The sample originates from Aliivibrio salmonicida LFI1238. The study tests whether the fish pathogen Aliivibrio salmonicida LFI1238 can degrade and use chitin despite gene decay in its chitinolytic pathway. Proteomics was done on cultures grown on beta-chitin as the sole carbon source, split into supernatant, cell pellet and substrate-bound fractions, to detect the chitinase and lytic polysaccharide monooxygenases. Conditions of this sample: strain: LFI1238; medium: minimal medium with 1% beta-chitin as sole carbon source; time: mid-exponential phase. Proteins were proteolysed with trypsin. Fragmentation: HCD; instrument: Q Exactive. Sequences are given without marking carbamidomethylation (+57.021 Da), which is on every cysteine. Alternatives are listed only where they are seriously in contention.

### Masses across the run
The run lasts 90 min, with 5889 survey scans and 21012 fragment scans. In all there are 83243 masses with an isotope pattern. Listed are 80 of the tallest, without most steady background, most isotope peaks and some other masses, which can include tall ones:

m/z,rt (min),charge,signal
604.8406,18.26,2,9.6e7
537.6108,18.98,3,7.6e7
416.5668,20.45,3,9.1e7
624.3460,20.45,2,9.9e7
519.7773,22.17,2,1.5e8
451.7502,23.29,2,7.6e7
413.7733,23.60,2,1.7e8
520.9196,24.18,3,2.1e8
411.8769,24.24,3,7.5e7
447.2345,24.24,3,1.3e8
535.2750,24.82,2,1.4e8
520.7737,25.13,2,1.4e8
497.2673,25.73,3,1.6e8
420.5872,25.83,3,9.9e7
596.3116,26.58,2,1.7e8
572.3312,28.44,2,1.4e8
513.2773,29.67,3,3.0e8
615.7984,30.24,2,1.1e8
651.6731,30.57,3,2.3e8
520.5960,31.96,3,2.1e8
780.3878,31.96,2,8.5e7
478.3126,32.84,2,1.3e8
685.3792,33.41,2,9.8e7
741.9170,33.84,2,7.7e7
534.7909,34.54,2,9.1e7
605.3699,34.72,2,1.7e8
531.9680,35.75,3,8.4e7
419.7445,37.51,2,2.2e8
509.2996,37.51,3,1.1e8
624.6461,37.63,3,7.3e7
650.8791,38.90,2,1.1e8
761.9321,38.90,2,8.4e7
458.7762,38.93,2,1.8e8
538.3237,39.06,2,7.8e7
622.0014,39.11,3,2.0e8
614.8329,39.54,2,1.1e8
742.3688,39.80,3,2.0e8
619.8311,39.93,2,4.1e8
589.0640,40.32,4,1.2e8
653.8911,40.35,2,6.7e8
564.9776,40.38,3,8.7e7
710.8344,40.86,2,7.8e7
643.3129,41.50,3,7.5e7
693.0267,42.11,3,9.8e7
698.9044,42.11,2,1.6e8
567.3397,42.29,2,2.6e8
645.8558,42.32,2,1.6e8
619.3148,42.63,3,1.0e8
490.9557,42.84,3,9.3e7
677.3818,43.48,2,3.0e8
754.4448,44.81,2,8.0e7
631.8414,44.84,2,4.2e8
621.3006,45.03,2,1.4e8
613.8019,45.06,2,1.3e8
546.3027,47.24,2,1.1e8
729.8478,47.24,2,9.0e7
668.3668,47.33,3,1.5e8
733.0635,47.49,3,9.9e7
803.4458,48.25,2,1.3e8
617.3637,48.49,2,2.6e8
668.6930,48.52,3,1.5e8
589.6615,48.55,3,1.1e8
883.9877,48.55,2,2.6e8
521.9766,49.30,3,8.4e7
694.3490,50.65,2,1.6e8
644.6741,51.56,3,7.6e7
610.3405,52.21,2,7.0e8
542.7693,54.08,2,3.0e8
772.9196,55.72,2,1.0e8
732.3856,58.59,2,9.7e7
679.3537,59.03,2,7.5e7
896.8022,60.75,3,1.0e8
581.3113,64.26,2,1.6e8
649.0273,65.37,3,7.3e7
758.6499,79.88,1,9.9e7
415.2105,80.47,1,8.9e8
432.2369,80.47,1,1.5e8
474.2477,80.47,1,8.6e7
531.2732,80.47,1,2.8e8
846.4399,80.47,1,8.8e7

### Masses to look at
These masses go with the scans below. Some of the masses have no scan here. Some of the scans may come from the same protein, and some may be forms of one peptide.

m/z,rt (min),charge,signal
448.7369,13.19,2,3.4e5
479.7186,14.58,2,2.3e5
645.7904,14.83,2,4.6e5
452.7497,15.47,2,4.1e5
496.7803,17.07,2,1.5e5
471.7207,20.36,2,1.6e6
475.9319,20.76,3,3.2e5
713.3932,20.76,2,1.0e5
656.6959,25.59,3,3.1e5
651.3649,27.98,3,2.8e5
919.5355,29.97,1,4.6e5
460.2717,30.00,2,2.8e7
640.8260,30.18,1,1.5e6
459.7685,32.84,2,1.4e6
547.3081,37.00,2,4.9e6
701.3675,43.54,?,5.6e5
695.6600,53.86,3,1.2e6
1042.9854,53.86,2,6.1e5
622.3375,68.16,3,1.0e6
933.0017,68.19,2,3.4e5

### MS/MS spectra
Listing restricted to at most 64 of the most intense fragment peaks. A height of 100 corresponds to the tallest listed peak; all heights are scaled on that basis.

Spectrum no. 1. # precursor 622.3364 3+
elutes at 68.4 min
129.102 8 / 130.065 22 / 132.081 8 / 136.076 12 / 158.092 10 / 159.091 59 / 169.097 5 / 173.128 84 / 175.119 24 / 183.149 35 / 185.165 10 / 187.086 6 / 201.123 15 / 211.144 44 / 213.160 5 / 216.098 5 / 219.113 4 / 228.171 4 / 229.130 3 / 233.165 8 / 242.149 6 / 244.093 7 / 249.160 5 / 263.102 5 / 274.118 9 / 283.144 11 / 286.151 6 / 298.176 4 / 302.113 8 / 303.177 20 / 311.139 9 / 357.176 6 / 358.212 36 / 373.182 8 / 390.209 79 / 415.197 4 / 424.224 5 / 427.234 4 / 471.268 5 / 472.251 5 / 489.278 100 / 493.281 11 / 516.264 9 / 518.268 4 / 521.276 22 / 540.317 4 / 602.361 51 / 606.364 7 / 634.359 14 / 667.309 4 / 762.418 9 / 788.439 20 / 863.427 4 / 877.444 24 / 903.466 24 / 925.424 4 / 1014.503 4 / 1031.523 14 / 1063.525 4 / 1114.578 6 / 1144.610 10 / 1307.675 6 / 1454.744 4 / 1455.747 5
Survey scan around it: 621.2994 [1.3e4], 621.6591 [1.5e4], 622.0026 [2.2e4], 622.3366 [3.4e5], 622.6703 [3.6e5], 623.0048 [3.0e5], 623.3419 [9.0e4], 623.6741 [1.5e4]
Proposed peptide: SIPLFYLQDWLVSGAR [firm]
Fragment matches: 175.119 y1; 303.177 y3; 390.209 y4; 489.278 y5; 602.361 y6; 788.439 y7; 903.466 y8; 1031.523 y9; 516.264 y9²⁺; 1144.610 y10; 1307.675 y11; 1454.744 y12; 201.123 b2; 298.176 b3; 158.092 y1-NH3; 229.130 y2-NH3; 286.151 y3-NH3; 373.182 y4-NH3; 471.268 y5-H2O; 472.251 y5-NH3; 1014.503 y9-NH3; 540.317 b5-H2O; 173.128 a2; 183.149 int. IP-CO; 185.165 int. LV-CO; 211.144 int. IP; 213.160 int. LV; 216.098 int. SGA; 242.149 int. LQ; 244.093 int. QD; 274.118 int. DW-CO; 283.144 int. FY-CO; 302.113 int. DW; 311.139 int. FY; 357.176 int. LQD; 358.212 int. PLF; 415.197 int. DWL; 424.224 int. LFY; 521.276 int. PLFY; 634.359 int. PLFYL; 762.418 int. PLFYLQ; 136.076 Imm-Y; 159.091 Imm-W; 1455.747 y12 M+1

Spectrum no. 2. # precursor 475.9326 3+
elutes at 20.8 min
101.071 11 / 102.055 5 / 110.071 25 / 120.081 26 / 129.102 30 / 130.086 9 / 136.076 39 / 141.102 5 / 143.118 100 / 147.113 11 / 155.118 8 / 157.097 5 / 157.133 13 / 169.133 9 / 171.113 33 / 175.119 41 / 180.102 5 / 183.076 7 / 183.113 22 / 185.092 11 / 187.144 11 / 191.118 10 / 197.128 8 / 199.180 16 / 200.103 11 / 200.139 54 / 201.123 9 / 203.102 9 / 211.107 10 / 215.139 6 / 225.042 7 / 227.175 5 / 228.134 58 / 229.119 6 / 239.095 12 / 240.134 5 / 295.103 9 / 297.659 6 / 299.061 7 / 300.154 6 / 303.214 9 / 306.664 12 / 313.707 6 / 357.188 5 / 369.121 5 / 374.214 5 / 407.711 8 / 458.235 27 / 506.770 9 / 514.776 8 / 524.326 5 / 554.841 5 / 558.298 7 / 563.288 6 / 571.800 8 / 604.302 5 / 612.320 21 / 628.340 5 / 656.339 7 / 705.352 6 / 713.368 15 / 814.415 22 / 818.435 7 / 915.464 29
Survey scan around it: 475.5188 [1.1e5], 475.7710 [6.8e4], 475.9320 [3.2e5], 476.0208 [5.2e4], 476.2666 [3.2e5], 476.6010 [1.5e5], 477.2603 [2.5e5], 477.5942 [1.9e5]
Proposed peptide: GLLNITTTHTQAR [firm]
Fragment matches: 175.119 y1; 374.214 y3; 612.320 y5; 306.664 y5²⁺; 713.368 y6; 357.188 y6²⁺; 814.415 y7; 407.711 y7²⁺; 915.464 y8; 458.235 y8²⁺; 514.776 y9²⁺; 571.800 y10²⁺; 628.340 y11²⁺; 171.113 b2; 297.659 y5-H2O²⁺; 563.288 y10-NH3²⁺; 143.118 a2; 185.092 int. TT-H2O; 187.144 int. IT-CO; 197.128 int. IT-H2O; 199.180 int. LL-CO; 200.103 int. QA; 200.139 int. LN-CO; 203.102 int. TT; 215.139 int. IT; 227.175 int. LL; 228.134 int. LN; 101.071 Imm-Q; 110.071 Imm-H

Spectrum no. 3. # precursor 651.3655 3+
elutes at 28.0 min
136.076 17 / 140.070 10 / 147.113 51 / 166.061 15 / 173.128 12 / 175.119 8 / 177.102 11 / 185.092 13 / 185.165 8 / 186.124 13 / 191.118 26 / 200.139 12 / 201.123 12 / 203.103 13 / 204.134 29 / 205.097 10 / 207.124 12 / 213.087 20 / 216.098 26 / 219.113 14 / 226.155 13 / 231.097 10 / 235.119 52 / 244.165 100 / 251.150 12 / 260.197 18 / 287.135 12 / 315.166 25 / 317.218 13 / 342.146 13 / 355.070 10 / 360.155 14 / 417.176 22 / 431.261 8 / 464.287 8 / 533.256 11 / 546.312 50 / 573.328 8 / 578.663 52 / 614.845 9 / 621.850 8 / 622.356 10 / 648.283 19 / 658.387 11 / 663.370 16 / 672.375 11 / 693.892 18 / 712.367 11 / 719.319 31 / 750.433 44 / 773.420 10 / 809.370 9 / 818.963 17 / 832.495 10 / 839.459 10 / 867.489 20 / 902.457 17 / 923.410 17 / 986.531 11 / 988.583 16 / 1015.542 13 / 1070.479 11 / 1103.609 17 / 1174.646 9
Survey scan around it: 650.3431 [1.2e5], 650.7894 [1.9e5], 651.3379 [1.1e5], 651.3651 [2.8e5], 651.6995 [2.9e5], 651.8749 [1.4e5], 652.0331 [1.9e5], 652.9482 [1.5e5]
Proposed peptide: FAPHLTRPIVEQATMLK [good]
Fragment matches: 147.113 y1; 260.197 y2; 693.892 y12²⁺; 750.433 y13²⁺; 818.963 y14²⁺; 546.312 y14³⁺; 867.489 y15²⁺; 578.663 y15³⁺; 219.113 b2; 902.457 y8-NH3; 1015.542 y9-NH3; 622.356 b11-H2O²⁺; 191.118 a2
Probably mixed in: ETFGFADSSDPK, charge 2, m/z 650.79; its peaks: 231.097 b2; 244.165 y2; 533.256 y5; 648.283 y6; 719.319 y7; 923.410 y9; 1070.479 y10

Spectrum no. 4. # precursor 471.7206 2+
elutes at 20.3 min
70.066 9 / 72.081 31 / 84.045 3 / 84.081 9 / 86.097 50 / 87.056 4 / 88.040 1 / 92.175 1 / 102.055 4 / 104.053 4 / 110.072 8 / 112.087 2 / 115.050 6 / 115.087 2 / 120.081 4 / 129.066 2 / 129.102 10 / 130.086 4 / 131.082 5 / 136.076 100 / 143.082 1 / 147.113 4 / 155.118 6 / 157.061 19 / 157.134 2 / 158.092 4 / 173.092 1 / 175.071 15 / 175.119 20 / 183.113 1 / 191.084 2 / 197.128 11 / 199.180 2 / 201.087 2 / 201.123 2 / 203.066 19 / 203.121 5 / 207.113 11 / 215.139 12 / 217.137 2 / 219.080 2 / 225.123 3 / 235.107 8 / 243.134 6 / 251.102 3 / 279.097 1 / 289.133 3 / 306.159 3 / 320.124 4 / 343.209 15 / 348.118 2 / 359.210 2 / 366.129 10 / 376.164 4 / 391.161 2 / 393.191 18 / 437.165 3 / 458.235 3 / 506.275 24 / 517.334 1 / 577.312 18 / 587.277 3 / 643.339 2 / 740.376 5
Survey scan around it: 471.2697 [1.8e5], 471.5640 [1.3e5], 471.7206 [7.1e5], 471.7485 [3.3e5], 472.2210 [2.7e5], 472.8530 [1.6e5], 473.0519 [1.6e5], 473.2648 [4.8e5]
Proposed peptide: SDYAISMR [firm]
Fragment matches: 175.119 y1; 306.159 y2; 393.191 y3; 506.275 y4; 577.312 y5; 740.376 y6; 203.066 b2; 366.129 b3; 437.165 b4; 158.092 y1-NH3; 289.133 y2-NH3; 376.164 y3-NH3; 348.118 b3-H2O; 175.071 a2; 183.113 int. IS-H2O; 191.084 int. SM-CO; 201.123 int. IS; 207.113 int. YA-CO; 219.080 int. SM; 235.107 int. YA; 251.102 int. DY-CO; 279.097 int. DY; 86.097 Imm-L/I; 88.040 Imm-D; 104.053 Imm-M; 112.087 Imm-R-NH3; 136.076 Imm-Y

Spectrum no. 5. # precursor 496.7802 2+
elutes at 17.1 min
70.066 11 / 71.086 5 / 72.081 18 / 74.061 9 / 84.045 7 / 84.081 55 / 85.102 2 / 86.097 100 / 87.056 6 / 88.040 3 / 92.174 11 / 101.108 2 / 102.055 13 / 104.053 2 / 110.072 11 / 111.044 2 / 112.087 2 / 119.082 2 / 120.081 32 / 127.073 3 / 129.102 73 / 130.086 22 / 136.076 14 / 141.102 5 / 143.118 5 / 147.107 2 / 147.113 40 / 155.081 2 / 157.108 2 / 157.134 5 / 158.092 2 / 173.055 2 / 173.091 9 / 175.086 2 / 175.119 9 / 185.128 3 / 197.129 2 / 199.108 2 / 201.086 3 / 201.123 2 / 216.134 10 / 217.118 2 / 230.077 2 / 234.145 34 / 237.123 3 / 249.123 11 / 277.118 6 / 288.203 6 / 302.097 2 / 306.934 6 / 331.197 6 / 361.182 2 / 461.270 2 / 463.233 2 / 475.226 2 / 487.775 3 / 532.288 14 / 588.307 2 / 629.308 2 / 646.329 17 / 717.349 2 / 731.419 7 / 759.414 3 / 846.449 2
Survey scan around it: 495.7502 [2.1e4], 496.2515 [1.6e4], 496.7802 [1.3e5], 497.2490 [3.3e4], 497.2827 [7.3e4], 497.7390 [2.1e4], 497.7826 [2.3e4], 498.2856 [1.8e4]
Proposed peptide: RIFDNISK [firm]
Fragment matches: 147.113 y1; 234.145 y2; 461.270 y4; 532.288 b4; 646.329 b5; 759.414 b6; 846.449 b7; 129.102 y1-H2O; 130.086 y1-NH3; 216.134 y2-H2O; 217.118 y2-NH3; 629.308 b5-NH3; 731.419 a6; 487.775 prec-H2O²⁺; 201.123 int. IS; 230.077 int. DN; 84.081 Imm-K-NH3; 86.097 Imm-L/I; 87.056 Imm-N; 88.040 Imm-D; 101.108 Imm-K; 112.087 Imm-R-NH3; 120.081 Imm-F

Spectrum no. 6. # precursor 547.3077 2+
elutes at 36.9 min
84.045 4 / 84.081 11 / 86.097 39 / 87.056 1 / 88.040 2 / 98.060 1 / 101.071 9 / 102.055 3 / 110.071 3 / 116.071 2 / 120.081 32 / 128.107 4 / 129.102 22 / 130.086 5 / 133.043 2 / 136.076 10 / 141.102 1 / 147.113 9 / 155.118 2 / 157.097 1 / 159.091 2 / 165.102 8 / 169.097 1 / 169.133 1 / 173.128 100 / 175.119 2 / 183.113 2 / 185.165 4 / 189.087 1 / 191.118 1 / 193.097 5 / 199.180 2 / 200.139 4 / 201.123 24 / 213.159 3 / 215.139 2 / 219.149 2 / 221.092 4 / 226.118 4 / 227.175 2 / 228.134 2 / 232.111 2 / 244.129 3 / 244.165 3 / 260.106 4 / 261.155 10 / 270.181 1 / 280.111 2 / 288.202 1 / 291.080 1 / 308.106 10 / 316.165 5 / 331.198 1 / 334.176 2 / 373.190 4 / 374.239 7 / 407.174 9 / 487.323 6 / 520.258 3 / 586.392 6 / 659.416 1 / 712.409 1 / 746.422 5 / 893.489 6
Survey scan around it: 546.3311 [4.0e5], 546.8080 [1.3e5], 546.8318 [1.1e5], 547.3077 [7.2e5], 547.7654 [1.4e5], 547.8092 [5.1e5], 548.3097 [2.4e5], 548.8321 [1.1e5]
Proposed peptide: TVFCVLLNK [firm]
Fragment matches: 147.113 y1; 261.155 y2; 374.239 y3; 487.323 y4; 244.165 y4²⁺; 586.392 y5; 746.422 y6; 893.489 y7; 201.123 b2; 129.102 y1-H2O; 130.086 y1-NH3; 244.129 y2-NH3; 183.113 b2-H2O; 173.128 a2; 185.165 int. VL-CO; 199.180 int. LL-CO; 200.139 int. LN-CO; 213.159 int. VL; 227.175 int. LL; 228.134 int. LN; 232.111 int. CV-CO; 260.106 int. CV; 280.111 int. FC-CO; 308.106 int. FC; 373.190 int. CVL; 407.174 int. VFC; 520.258 int. FCVL; 84.081 Imm-K-NH3; 86.097 Imm-L/I; 87.056 Imm-N; 120.081 Imm-F; 133.043 Imm-C(cam)

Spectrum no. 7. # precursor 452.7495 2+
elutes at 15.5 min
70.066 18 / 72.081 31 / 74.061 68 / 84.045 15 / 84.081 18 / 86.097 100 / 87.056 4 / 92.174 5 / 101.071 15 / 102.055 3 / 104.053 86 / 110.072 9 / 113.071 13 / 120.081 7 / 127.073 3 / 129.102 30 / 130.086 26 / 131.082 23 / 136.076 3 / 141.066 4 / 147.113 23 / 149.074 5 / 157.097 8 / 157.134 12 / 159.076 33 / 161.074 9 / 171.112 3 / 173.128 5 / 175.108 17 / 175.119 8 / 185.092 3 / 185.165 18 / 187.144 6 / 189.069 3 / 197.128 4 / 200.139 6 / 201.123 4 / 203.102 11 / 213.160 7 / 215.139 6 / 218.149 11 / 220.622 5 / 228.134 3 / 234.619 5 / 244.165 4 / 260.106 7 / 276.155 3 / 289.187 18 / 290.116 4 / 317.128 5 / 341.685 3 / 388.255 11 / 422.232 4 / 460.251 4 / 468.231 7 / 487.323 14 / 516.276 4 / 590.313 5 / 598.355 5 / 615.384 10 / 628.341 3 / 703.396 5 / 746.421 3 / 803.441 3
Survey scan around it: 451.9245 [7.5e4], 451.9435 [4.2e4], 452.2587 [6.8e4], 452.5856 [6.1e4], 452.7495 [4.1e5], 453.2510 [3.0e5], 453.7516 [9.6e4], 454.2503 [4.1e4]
Proposed peptide: TGMQVVAAK [firm]
Fragment matches: 147.113 y1; 218.149 y2; 289.187 y3; 388.255 y4; 487.323 y5; 244.165 y5²⁺; 615.384 y6; 746.421 y7; 803.441 y8; 159.076 b2; 290.116 b3; 129.102 y1-H2O; 130.086 y1-NH3; 200.139 y2-H2O; 201.123 y2-NH3; 598.355 y6-NH3; 141.066 b2-H2O; 74.061 a1; 131.082 a2; 161.074 int. GM-CO; 171.112 int. VA; 189.069 int. GM; 228.134 int. QV; 260.106 int. MQ; 317.128 int. GMQ; 72.081 Imm-V; 84.045 Imm-Q-NH3; 84.081 Imm-K-NH3; 101.071 Imm-Q; 104.053 Imm-M

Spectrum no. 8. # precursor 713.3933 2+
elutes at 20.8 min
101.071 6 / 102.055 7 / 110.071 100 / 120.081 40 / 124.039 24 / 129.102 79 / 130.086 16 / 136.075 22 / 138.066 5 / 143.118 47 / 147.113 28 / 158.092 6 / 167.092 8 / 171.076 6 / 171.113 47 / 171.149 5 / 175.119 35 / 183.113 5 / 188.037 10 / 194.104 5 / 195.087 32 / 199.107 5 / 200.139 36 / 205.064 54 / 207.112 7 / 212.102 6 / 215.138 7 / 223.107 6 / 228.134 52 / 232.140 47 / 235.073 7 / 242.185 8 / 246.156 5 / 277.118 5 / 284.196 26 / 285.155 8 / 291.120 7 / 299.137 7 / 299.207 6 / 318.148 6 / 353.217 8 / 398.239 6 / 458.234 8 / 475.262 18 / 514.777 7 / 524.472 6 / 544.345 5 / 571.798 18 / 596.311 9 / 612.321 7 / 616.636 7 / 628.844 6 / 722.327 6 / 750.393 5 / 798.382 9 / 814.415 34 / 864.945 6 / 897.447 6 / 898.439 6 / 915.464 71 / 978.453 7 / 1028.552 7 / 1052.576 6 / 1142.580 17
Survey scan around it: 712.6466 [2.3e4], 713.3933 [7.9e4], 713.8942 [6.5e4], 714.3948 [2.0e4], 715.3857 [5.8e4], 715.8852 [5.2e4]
Same neutral mass as scan 2, at another charge and at about the same time. Shared peaks include scan 2's b2, y1, y5, y7, y8, y8²⁺, y9²⁺ and y10²⁺.
Proposed peptide: GLLNITTTHTQAR [firm]
Fragment matches: 175.119 y1; 246.156 y2; 475.262 y4; 612.321 y5; 814.415 y7; 915.464 y8; 458.234 y8²⁺; 1028.552 y9; 514.777 y9²⁺; 1142.580 y10; 571.798 y10²⁺; 171.113 b2; 284.196 b3; 398.239 b4; 1052.576 b10; 158.092 y1-NH3; 897.447 y8-H2O; 898.439 y8-NH3; 143.118 a2; 200.139 int. LN-CO; 215.138 int. IT; 228.134 int. LN; 101.071 Imm-Q; 110.071 Imm-H

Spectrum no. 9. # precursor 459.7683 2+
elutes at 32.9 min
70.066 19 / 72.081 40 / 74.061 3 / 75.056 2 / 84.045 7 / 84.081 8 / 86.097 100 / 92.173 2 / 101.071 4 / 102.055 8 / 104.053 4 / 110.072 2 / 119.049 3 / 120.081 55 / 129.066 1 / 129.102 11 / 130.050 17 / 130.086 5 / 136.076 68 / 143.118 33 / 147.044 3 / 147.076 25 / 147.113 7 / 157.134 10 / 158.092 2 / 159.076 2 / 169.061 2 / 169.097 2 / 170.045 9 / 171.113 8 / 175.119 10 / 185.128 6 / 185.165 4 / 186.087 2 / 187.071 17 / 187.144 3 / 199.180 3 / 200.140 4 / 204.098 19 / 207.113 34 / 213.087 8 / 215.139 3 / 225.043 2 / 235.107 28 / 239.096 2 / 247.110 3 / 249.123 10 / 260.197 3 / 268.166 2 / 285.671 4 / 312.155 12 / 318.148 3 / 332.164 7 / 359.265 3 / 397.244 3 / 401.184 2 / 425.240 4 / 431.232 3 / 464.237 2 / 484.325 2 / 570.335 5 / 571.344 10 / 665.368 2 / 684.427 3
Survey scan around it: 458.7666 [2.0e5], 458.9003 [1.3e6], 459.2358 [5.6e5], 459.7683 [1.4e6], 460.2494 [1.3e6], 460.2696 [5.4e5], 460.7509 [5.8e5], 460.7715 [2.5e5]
Proposed peptide: YALPDVIK [firm]
Fragment matches: 147.113 y1; 260.197 y2; 359.265 y3; 571.344 y5; 684.427 y6; 235.107 b2; 129.102 y1-H2O; 130.086 y1-NH3; 207.113 a2; 157.134 int. AL-CO; 185.128 int. AL; 213.087 int. PD; 312.155 int. PDV; 425.240 int. LPDV; 70.066 Imm-P; 72.081 Imm-V; 84.081 Imm-K-NH3; 86.097 Imm-L/I; 136.076 Imm-Y

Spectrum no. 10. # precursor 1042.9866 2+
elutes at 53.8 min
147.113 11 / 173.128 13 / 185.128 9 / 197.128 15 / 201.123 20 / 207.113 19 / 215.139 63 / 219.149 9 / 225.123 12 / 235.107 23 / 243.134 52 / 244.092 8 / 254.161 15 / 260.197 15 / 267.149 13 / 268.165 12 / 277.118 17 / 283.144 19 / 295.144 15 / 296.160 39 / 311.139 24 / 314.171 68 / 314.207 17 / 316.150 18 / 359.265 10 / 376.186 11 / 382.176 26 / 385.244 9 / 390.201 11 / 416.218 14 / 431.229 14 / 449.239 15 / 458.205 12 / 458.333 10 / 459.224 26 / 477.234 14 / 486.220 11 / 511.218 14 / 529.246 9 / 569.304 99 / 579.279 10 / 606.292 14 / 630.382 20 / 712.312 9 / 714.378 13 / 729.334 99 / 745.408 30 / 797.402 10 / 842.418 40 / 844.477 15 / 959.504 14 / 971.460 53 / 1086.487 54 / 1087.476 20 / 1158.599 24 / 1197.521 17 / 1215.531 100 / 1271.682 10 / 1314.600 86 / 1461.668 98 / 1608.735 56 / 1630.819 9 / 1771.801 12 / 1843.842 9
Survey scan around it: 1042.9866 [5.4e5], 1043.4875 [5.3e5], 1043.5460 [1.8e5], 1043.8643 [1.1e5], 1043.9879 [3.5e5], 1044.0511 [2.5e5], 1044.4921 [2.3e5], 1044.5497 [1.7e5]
Proposed peptide: EIAYFFVEDEICPRPAE [firm]
Fragment matches: 316.150 y3; 569.304 y5; 729.334 y6; 842.418 y7; 971.460 y8; 1086.487 y9; 1215.531 y10; 1314.600 y11; 1461.668 y12; 1608.735 y13; 1771.801 y14; 243.134 b2; 314.171 b3; 477.234 b4; 712.312 y6-NH3; 1197.521 y10-H2O; 225.123 b2-H2O; 296.160 b3-H2O; 459.224 b4-H2O; 606.292 b5-H2O; 215.139 a2; 449.239 a4; 185.128 int. IA; 207.113 int. AY-CO; 235.107 int. AY; 254.161 int. PR; 267.149 int. FF-CO; 283.144 int. YF-CO; 295.144 int. FF; 311.139 int. YF; 376.186 int. FVE; 382.176 int. AYF; 458.205 int. YFF; 529.246 int. AYFF

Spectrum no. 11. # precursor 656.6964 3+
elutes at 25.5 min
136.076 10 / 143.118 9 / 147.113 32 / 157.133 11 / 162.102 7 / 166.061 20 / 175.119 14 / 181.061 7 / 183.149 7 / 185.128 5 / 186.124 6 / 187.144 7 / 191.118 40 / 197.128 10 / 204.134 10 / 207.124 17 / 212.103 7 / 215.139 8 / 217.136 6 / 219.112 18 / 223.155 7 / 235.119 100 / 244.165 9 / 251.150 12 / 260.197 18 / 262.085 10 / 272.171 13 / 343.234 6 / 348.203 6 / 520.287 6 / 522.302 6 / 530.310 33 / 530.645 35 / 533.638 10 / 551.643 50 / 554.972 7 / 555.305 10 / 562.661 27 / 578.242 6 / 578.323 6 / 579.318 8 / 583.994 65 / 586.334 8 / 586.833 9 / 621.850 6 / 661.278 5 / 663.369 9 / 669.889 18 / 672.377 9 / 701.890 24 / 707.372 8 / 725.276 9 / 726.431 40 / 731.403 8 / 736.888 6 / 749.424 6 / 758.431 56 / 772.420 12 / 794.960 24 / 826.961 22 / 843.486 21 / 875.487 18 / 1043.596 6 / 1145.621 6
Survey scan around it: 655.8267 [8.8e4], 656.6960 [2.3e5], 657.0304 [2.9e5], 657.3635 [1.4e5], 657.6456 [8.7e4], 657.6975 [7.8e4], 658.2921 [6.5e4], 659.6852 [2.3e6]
Compared with scan 3, this peptide measures about 15.99 Da heavier. Shared peaks include that scan's b2, y1 and y2. Moved by the same mass, divided by the ion's charge: scan 3's y12²⁺ to 701.890, y13²⁺ to 758.431, y14²⁺ to 826.961, y14³⁺ to 551.643, y15²⁺ to 875.487.
Proposed peptide: FAPHLTRPIVEQATM(ox)LK [firm]
Fragment matches: 147.113 y1; 260.197 y2; 579.318 y5; 707.372 y6; 1145.621 y10; 701.890 y12²⁺; 758.431 y13²⁺; 826.961 y14²⁺; 551.643 y14³⁺; 875.487 y15²⁺; 583.994 y15³⁺; 219.112 b2; 343.234 y3-CH4SO; 669.889 y12-CH4SO²⁺; 726.431 y13-CH4SO²⁺; 749.424 y13-H2O²⁺; 794.960 y14-CH4SO²⁺; 843.486 y15-CH4SO²⁺; 772.420 b14-H2O²⁺; 191.118 a2; 348.203 int. PHL

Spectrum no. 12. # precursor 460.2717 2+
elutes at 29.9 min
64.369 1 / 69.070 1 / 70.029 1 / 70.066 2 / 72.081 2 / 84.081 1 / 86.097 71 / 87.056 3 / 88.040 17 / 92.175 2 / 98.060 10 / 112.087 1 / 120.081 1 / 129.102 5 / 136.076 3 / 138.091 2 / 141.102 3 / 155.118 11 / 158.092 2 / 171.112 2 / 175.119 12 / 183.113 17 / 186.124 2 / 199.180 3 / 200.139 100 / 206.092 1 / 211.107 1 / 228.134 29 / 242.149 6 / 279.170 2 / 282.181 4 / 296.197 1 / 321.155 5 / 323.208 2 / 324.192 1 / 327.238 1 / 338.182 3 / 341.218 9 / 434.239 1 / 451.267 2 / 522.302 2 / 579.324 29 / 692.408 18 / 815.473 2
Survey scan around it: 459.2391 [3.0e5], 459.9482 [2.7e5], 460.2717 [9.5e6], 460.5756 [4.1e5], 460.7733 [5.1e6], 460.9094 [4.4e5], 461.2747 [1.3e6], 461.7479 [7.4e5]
Proposed peptide: NLIGAIYR [firm]
Fragment matches: 175.119 y1; 338.182 y2; 451.267 y3; 522.302 y4; 579.324 y5; 692.408 y6; 228.134 b2; 341.218 b3; 158.092 y1-NH3; 321.155 y2-NH3; 434.239 y3-NH3; 211.107 b2-NH3; 323.208 b3-H2O; 324.192 b3-NH3; 87.056 a1; 200.139 a2; 171.112 int. IG; 242.149 int. IGA; 86.097 Imm-L/I; 112.087 Imm-R-NH3; 136.076 Imm-Y

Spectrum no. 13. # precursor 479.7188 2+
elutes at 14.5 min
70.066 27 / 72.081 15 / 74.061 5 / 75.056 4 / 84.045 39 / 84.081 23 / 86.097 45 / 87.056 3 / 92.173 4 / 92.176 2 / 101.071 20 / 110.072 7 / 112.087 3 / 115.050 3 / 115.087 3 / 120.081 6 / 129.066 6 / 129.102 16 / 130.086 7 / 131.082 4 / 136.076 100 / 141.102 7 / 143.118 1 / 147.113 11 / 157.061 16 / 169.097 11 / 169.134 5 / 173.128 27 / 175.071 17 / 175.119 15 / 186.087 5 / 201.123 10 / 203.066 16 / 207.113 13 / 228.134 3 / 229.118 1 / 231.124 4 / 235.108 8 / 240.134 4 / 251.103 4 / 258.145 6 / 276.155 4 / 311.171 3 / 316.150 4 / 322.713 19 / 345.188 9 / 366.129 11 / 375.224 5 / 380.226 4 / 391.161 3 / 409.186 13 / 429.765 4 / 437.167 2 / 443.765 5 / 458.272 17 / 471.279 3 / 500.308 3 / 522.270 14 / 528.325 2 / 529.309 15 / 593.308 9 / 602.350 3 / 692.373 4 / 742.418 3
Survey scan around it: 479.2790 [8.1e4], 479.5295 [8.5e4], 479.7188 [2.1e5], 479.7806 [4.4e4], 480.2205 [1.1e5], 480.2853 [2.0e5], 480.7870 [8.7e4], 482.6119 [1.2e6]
Compared with scan 4, this peptide measures about 16.00 Da heavier. Recurring here: scan 4's b2, b3, b4 and y1. Moved by the same mass: that scan's y3 to 409.186, y4 to 522.270, y5 to 593.308.
Proposed peptide: SDYAISM(ox)R [firm]
Fragment matches: 175.119 y1; 409.186 y3; 522.270 y4; 593.308 y5; 203.066 b2; 366.129 b3; 437.167 b4; 345.188 y3-CH4SO; 458.272 y4-CH4SO; 529.309 y5-CH4SO; 692.373 y6-CH4SO; 175.071 a2; 86.097 Imm-L/I; 112.087 Imm-R-NH3; 136.076 Imm-Y

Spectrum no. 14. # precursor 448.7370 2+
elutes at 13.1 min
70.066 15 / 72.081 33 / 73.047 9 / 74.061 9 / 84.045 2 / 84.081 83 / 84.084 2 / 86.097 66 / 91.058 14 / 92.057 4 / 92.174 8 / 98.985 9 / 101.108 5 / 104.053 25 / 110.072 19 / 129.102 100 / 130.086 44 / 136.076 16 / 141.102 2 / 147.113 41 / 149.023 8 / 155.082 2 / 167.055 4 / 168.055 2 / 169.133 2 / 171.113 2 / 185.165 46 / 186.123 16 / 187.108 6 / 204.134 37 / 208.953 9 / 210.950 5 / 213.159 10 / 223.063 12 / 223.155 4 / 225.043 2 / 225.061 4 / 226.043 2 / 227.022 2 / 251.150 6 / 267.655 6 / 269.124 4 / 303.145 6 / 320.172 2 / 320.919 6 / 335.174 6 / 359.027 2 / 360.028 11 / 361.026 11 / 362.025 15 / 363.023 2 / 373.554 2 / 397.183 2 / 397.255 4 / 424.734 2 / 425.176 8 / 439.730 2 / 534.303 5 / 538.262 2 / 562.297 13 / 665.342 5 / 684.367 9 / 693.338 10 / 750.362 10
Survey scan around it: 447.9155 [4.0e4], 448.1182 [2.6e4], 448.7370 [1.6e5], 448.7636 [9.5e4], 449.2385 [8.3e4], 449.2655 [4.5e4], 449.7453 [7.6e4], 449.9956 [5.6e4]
Proposed peptide: YRELMGK [firm]
Fragment matches: 147.113 y1; 204.134 y2; 335.174 y3; 320.172 b2; 562.297 b4; 693.338 b5; 750.362 b6; 129.102 y1-H2O; 130.086 y1-NH3; 186.123 y2-H2O; 187.108 y2-NH3; 303.145 b2-NH3; 534.303 a4; 665.342 a5; 439.730 prec-H2O²⁺; 84.045 Imm-E-H2O; 84.081 Imm-K-NH3; 86.097 Imm-L/I; 101.108 Imm-K; 104.053 Imm-M; 136.076 Imm-Y

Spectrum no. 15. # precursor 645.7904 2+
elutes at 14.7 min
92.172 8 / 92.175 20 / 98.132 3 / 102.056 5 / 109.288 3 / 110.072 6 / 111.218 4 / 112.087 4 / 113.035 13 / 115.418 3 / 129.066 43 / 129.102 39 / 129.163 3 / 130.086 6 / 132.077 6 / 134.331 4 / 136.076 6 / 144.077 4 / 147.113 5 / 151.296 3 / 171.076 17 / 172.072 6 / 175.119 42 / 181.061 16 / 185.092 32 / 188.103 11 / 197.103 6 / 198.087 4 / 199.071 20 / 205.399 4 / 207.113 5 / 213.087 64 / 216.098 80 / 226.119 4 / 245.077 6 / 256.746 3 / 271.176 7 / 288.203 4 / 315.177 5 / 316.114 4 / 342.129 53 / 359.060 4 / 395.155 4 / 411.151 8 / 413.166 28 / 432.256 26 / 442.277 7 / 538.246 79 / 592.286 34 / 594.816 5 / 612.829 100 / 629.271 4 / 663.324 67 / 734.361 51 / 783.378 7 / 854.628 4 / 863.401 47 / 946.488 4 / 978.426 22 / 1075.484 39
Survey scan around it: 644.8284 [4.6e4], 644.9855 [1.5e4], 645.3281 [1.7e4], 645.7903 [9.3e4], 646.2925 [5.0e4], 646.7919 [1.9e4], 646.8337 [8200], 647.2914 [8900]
Proposed peptide: TNPDEAACGSLR [firm]
Fragment matches: 175.119 y1; 288.203 y2; 432.256 y4; 592.286 y5; 663.324 y6; 734.361 y7; 863.401 y8; 978.426 y9; 1075.484 y10; 538.246 y10²⁺; 216.098 b2; 271.176 y2-NH3; 198.087 b2-H2O; 199.071 b2-NH3; 411.151 b4-NH3; 188.103 a2; 185.092 int. PD-CO; 213.087 int. PD; 245.077 int. DE; 316.114 int. DEA; 342.129 int. PDE; 413.166 int. PDEA; 102.056 Imm-E; 112.087 Imm-R-NH3

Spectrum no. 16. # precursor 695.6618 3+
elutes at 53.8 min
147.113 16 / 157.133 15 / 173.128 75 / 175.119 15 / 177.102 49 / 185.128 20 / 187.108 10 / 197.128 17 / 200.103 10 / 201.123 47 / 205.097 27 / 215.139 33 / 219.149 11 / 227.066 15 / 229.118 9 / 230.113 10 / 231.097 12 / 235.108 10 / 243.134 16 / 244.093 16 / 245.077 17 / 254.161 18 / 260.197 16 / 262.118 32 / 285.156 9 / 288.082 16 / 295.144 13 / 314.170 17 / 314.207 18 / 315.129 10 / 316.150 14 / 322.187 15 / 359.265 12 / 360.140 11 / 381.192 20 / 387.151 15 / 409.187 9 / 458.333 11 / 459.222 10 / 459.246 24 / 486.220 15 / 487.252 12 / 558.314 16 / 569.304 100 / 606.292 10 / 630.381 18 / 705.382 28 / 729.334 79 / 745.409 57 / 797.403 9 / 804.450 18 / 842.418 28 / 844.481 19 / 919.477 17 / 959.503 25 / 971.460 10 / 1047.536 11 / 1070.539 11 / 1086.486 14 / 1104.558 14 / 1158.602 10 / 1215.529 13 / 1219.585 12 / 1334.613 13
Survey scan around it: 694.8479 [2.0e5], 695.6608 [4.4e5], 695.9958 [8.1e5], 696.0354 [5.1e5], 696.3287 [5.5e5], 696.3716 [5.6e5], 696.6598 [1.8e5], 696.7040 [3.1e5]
Same neutral mass as scan 10, in a different charge state and at about the same time. Recurring here: scan 10's b3, y3, y5, y6, y7, y8, y9 and y10.
Proposed peptide: EIAYFFVEDEICPRPAE [firm]
Fragment matches: 316.150 y3; 569.304 y5; 285.156 y5²⁺; 729.334 y6; 842.418 y7; 971.460 y8; 1086.486 y9; 1215.529 y10; 243.134 b2; 314.170 b3; 459.222 b4-H2O; 606.292 b5-H2O; 215.139 a2

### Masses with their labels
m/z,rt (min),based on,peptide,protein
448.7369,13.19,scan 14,YRELMGK,ndk
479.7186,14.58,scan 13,SDYAISM(ox)R,ndk
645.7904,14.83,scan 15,TNPDEAACGSLR,ndk
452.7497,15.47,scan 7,TGMQVVAAK,ndk
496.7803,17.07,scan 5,RIFDNISK,VSAL_I0533
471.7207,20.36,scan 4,SDYAISMR,ndk
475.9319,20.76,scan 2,GLLNITTTHTQAR,cysB
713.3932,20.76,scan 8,GLLNITTTHTQAR,cysB
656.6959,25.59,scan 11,FAPHLTRPIVEQATM(ox)LK,cysB
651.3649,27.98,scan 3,FAPHLTRPIVEQATMLK,cysB
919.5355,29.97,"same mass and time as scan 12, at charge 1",NLIGAIYR,ndk
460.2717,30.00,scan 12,NLIGAIYR,ndk
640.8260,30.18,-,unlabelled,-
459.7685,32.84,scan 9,YALPDVIK,cysB
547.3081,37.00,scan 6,TVFCVLLNK,VSAL_I0533
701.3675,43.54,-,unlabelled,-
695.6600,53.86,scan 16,EIAYFFVEDEICPRPAE,ndk
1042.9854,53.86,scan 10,EIAYFFVEDEICPRPAE,ndk
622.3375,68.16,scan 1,SIPLFYLQDWLVSGAR,cheA
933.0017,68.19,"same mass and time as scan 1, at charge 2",SIPLFYLQDWLVSGAR,cheA

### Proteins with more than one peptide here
- Scans 2, 3, 8, 9 and 11: 3 peptides of HTH-type transcriptional regulator CysB (cysB, B6EMI8). These scans cover residues 93-113 and 291-307 of its 324 residues.
- Scans 4, 7, 10, 12, 13, 14, 15 and 16: 6 peptides of Nucleoside diphosphate kinase (ndk, B6EGY3). These scans cover residues 18-25, 30-38, 86-112 and 128-144 of its 144 residues.
- Scans 5 and 6: 2 peptides of Probable Fe(2+)-trafficking protein (VSAL_I0533, B6EMT9). These scans cover residues 4-12 and 29-36 of its 90 residues.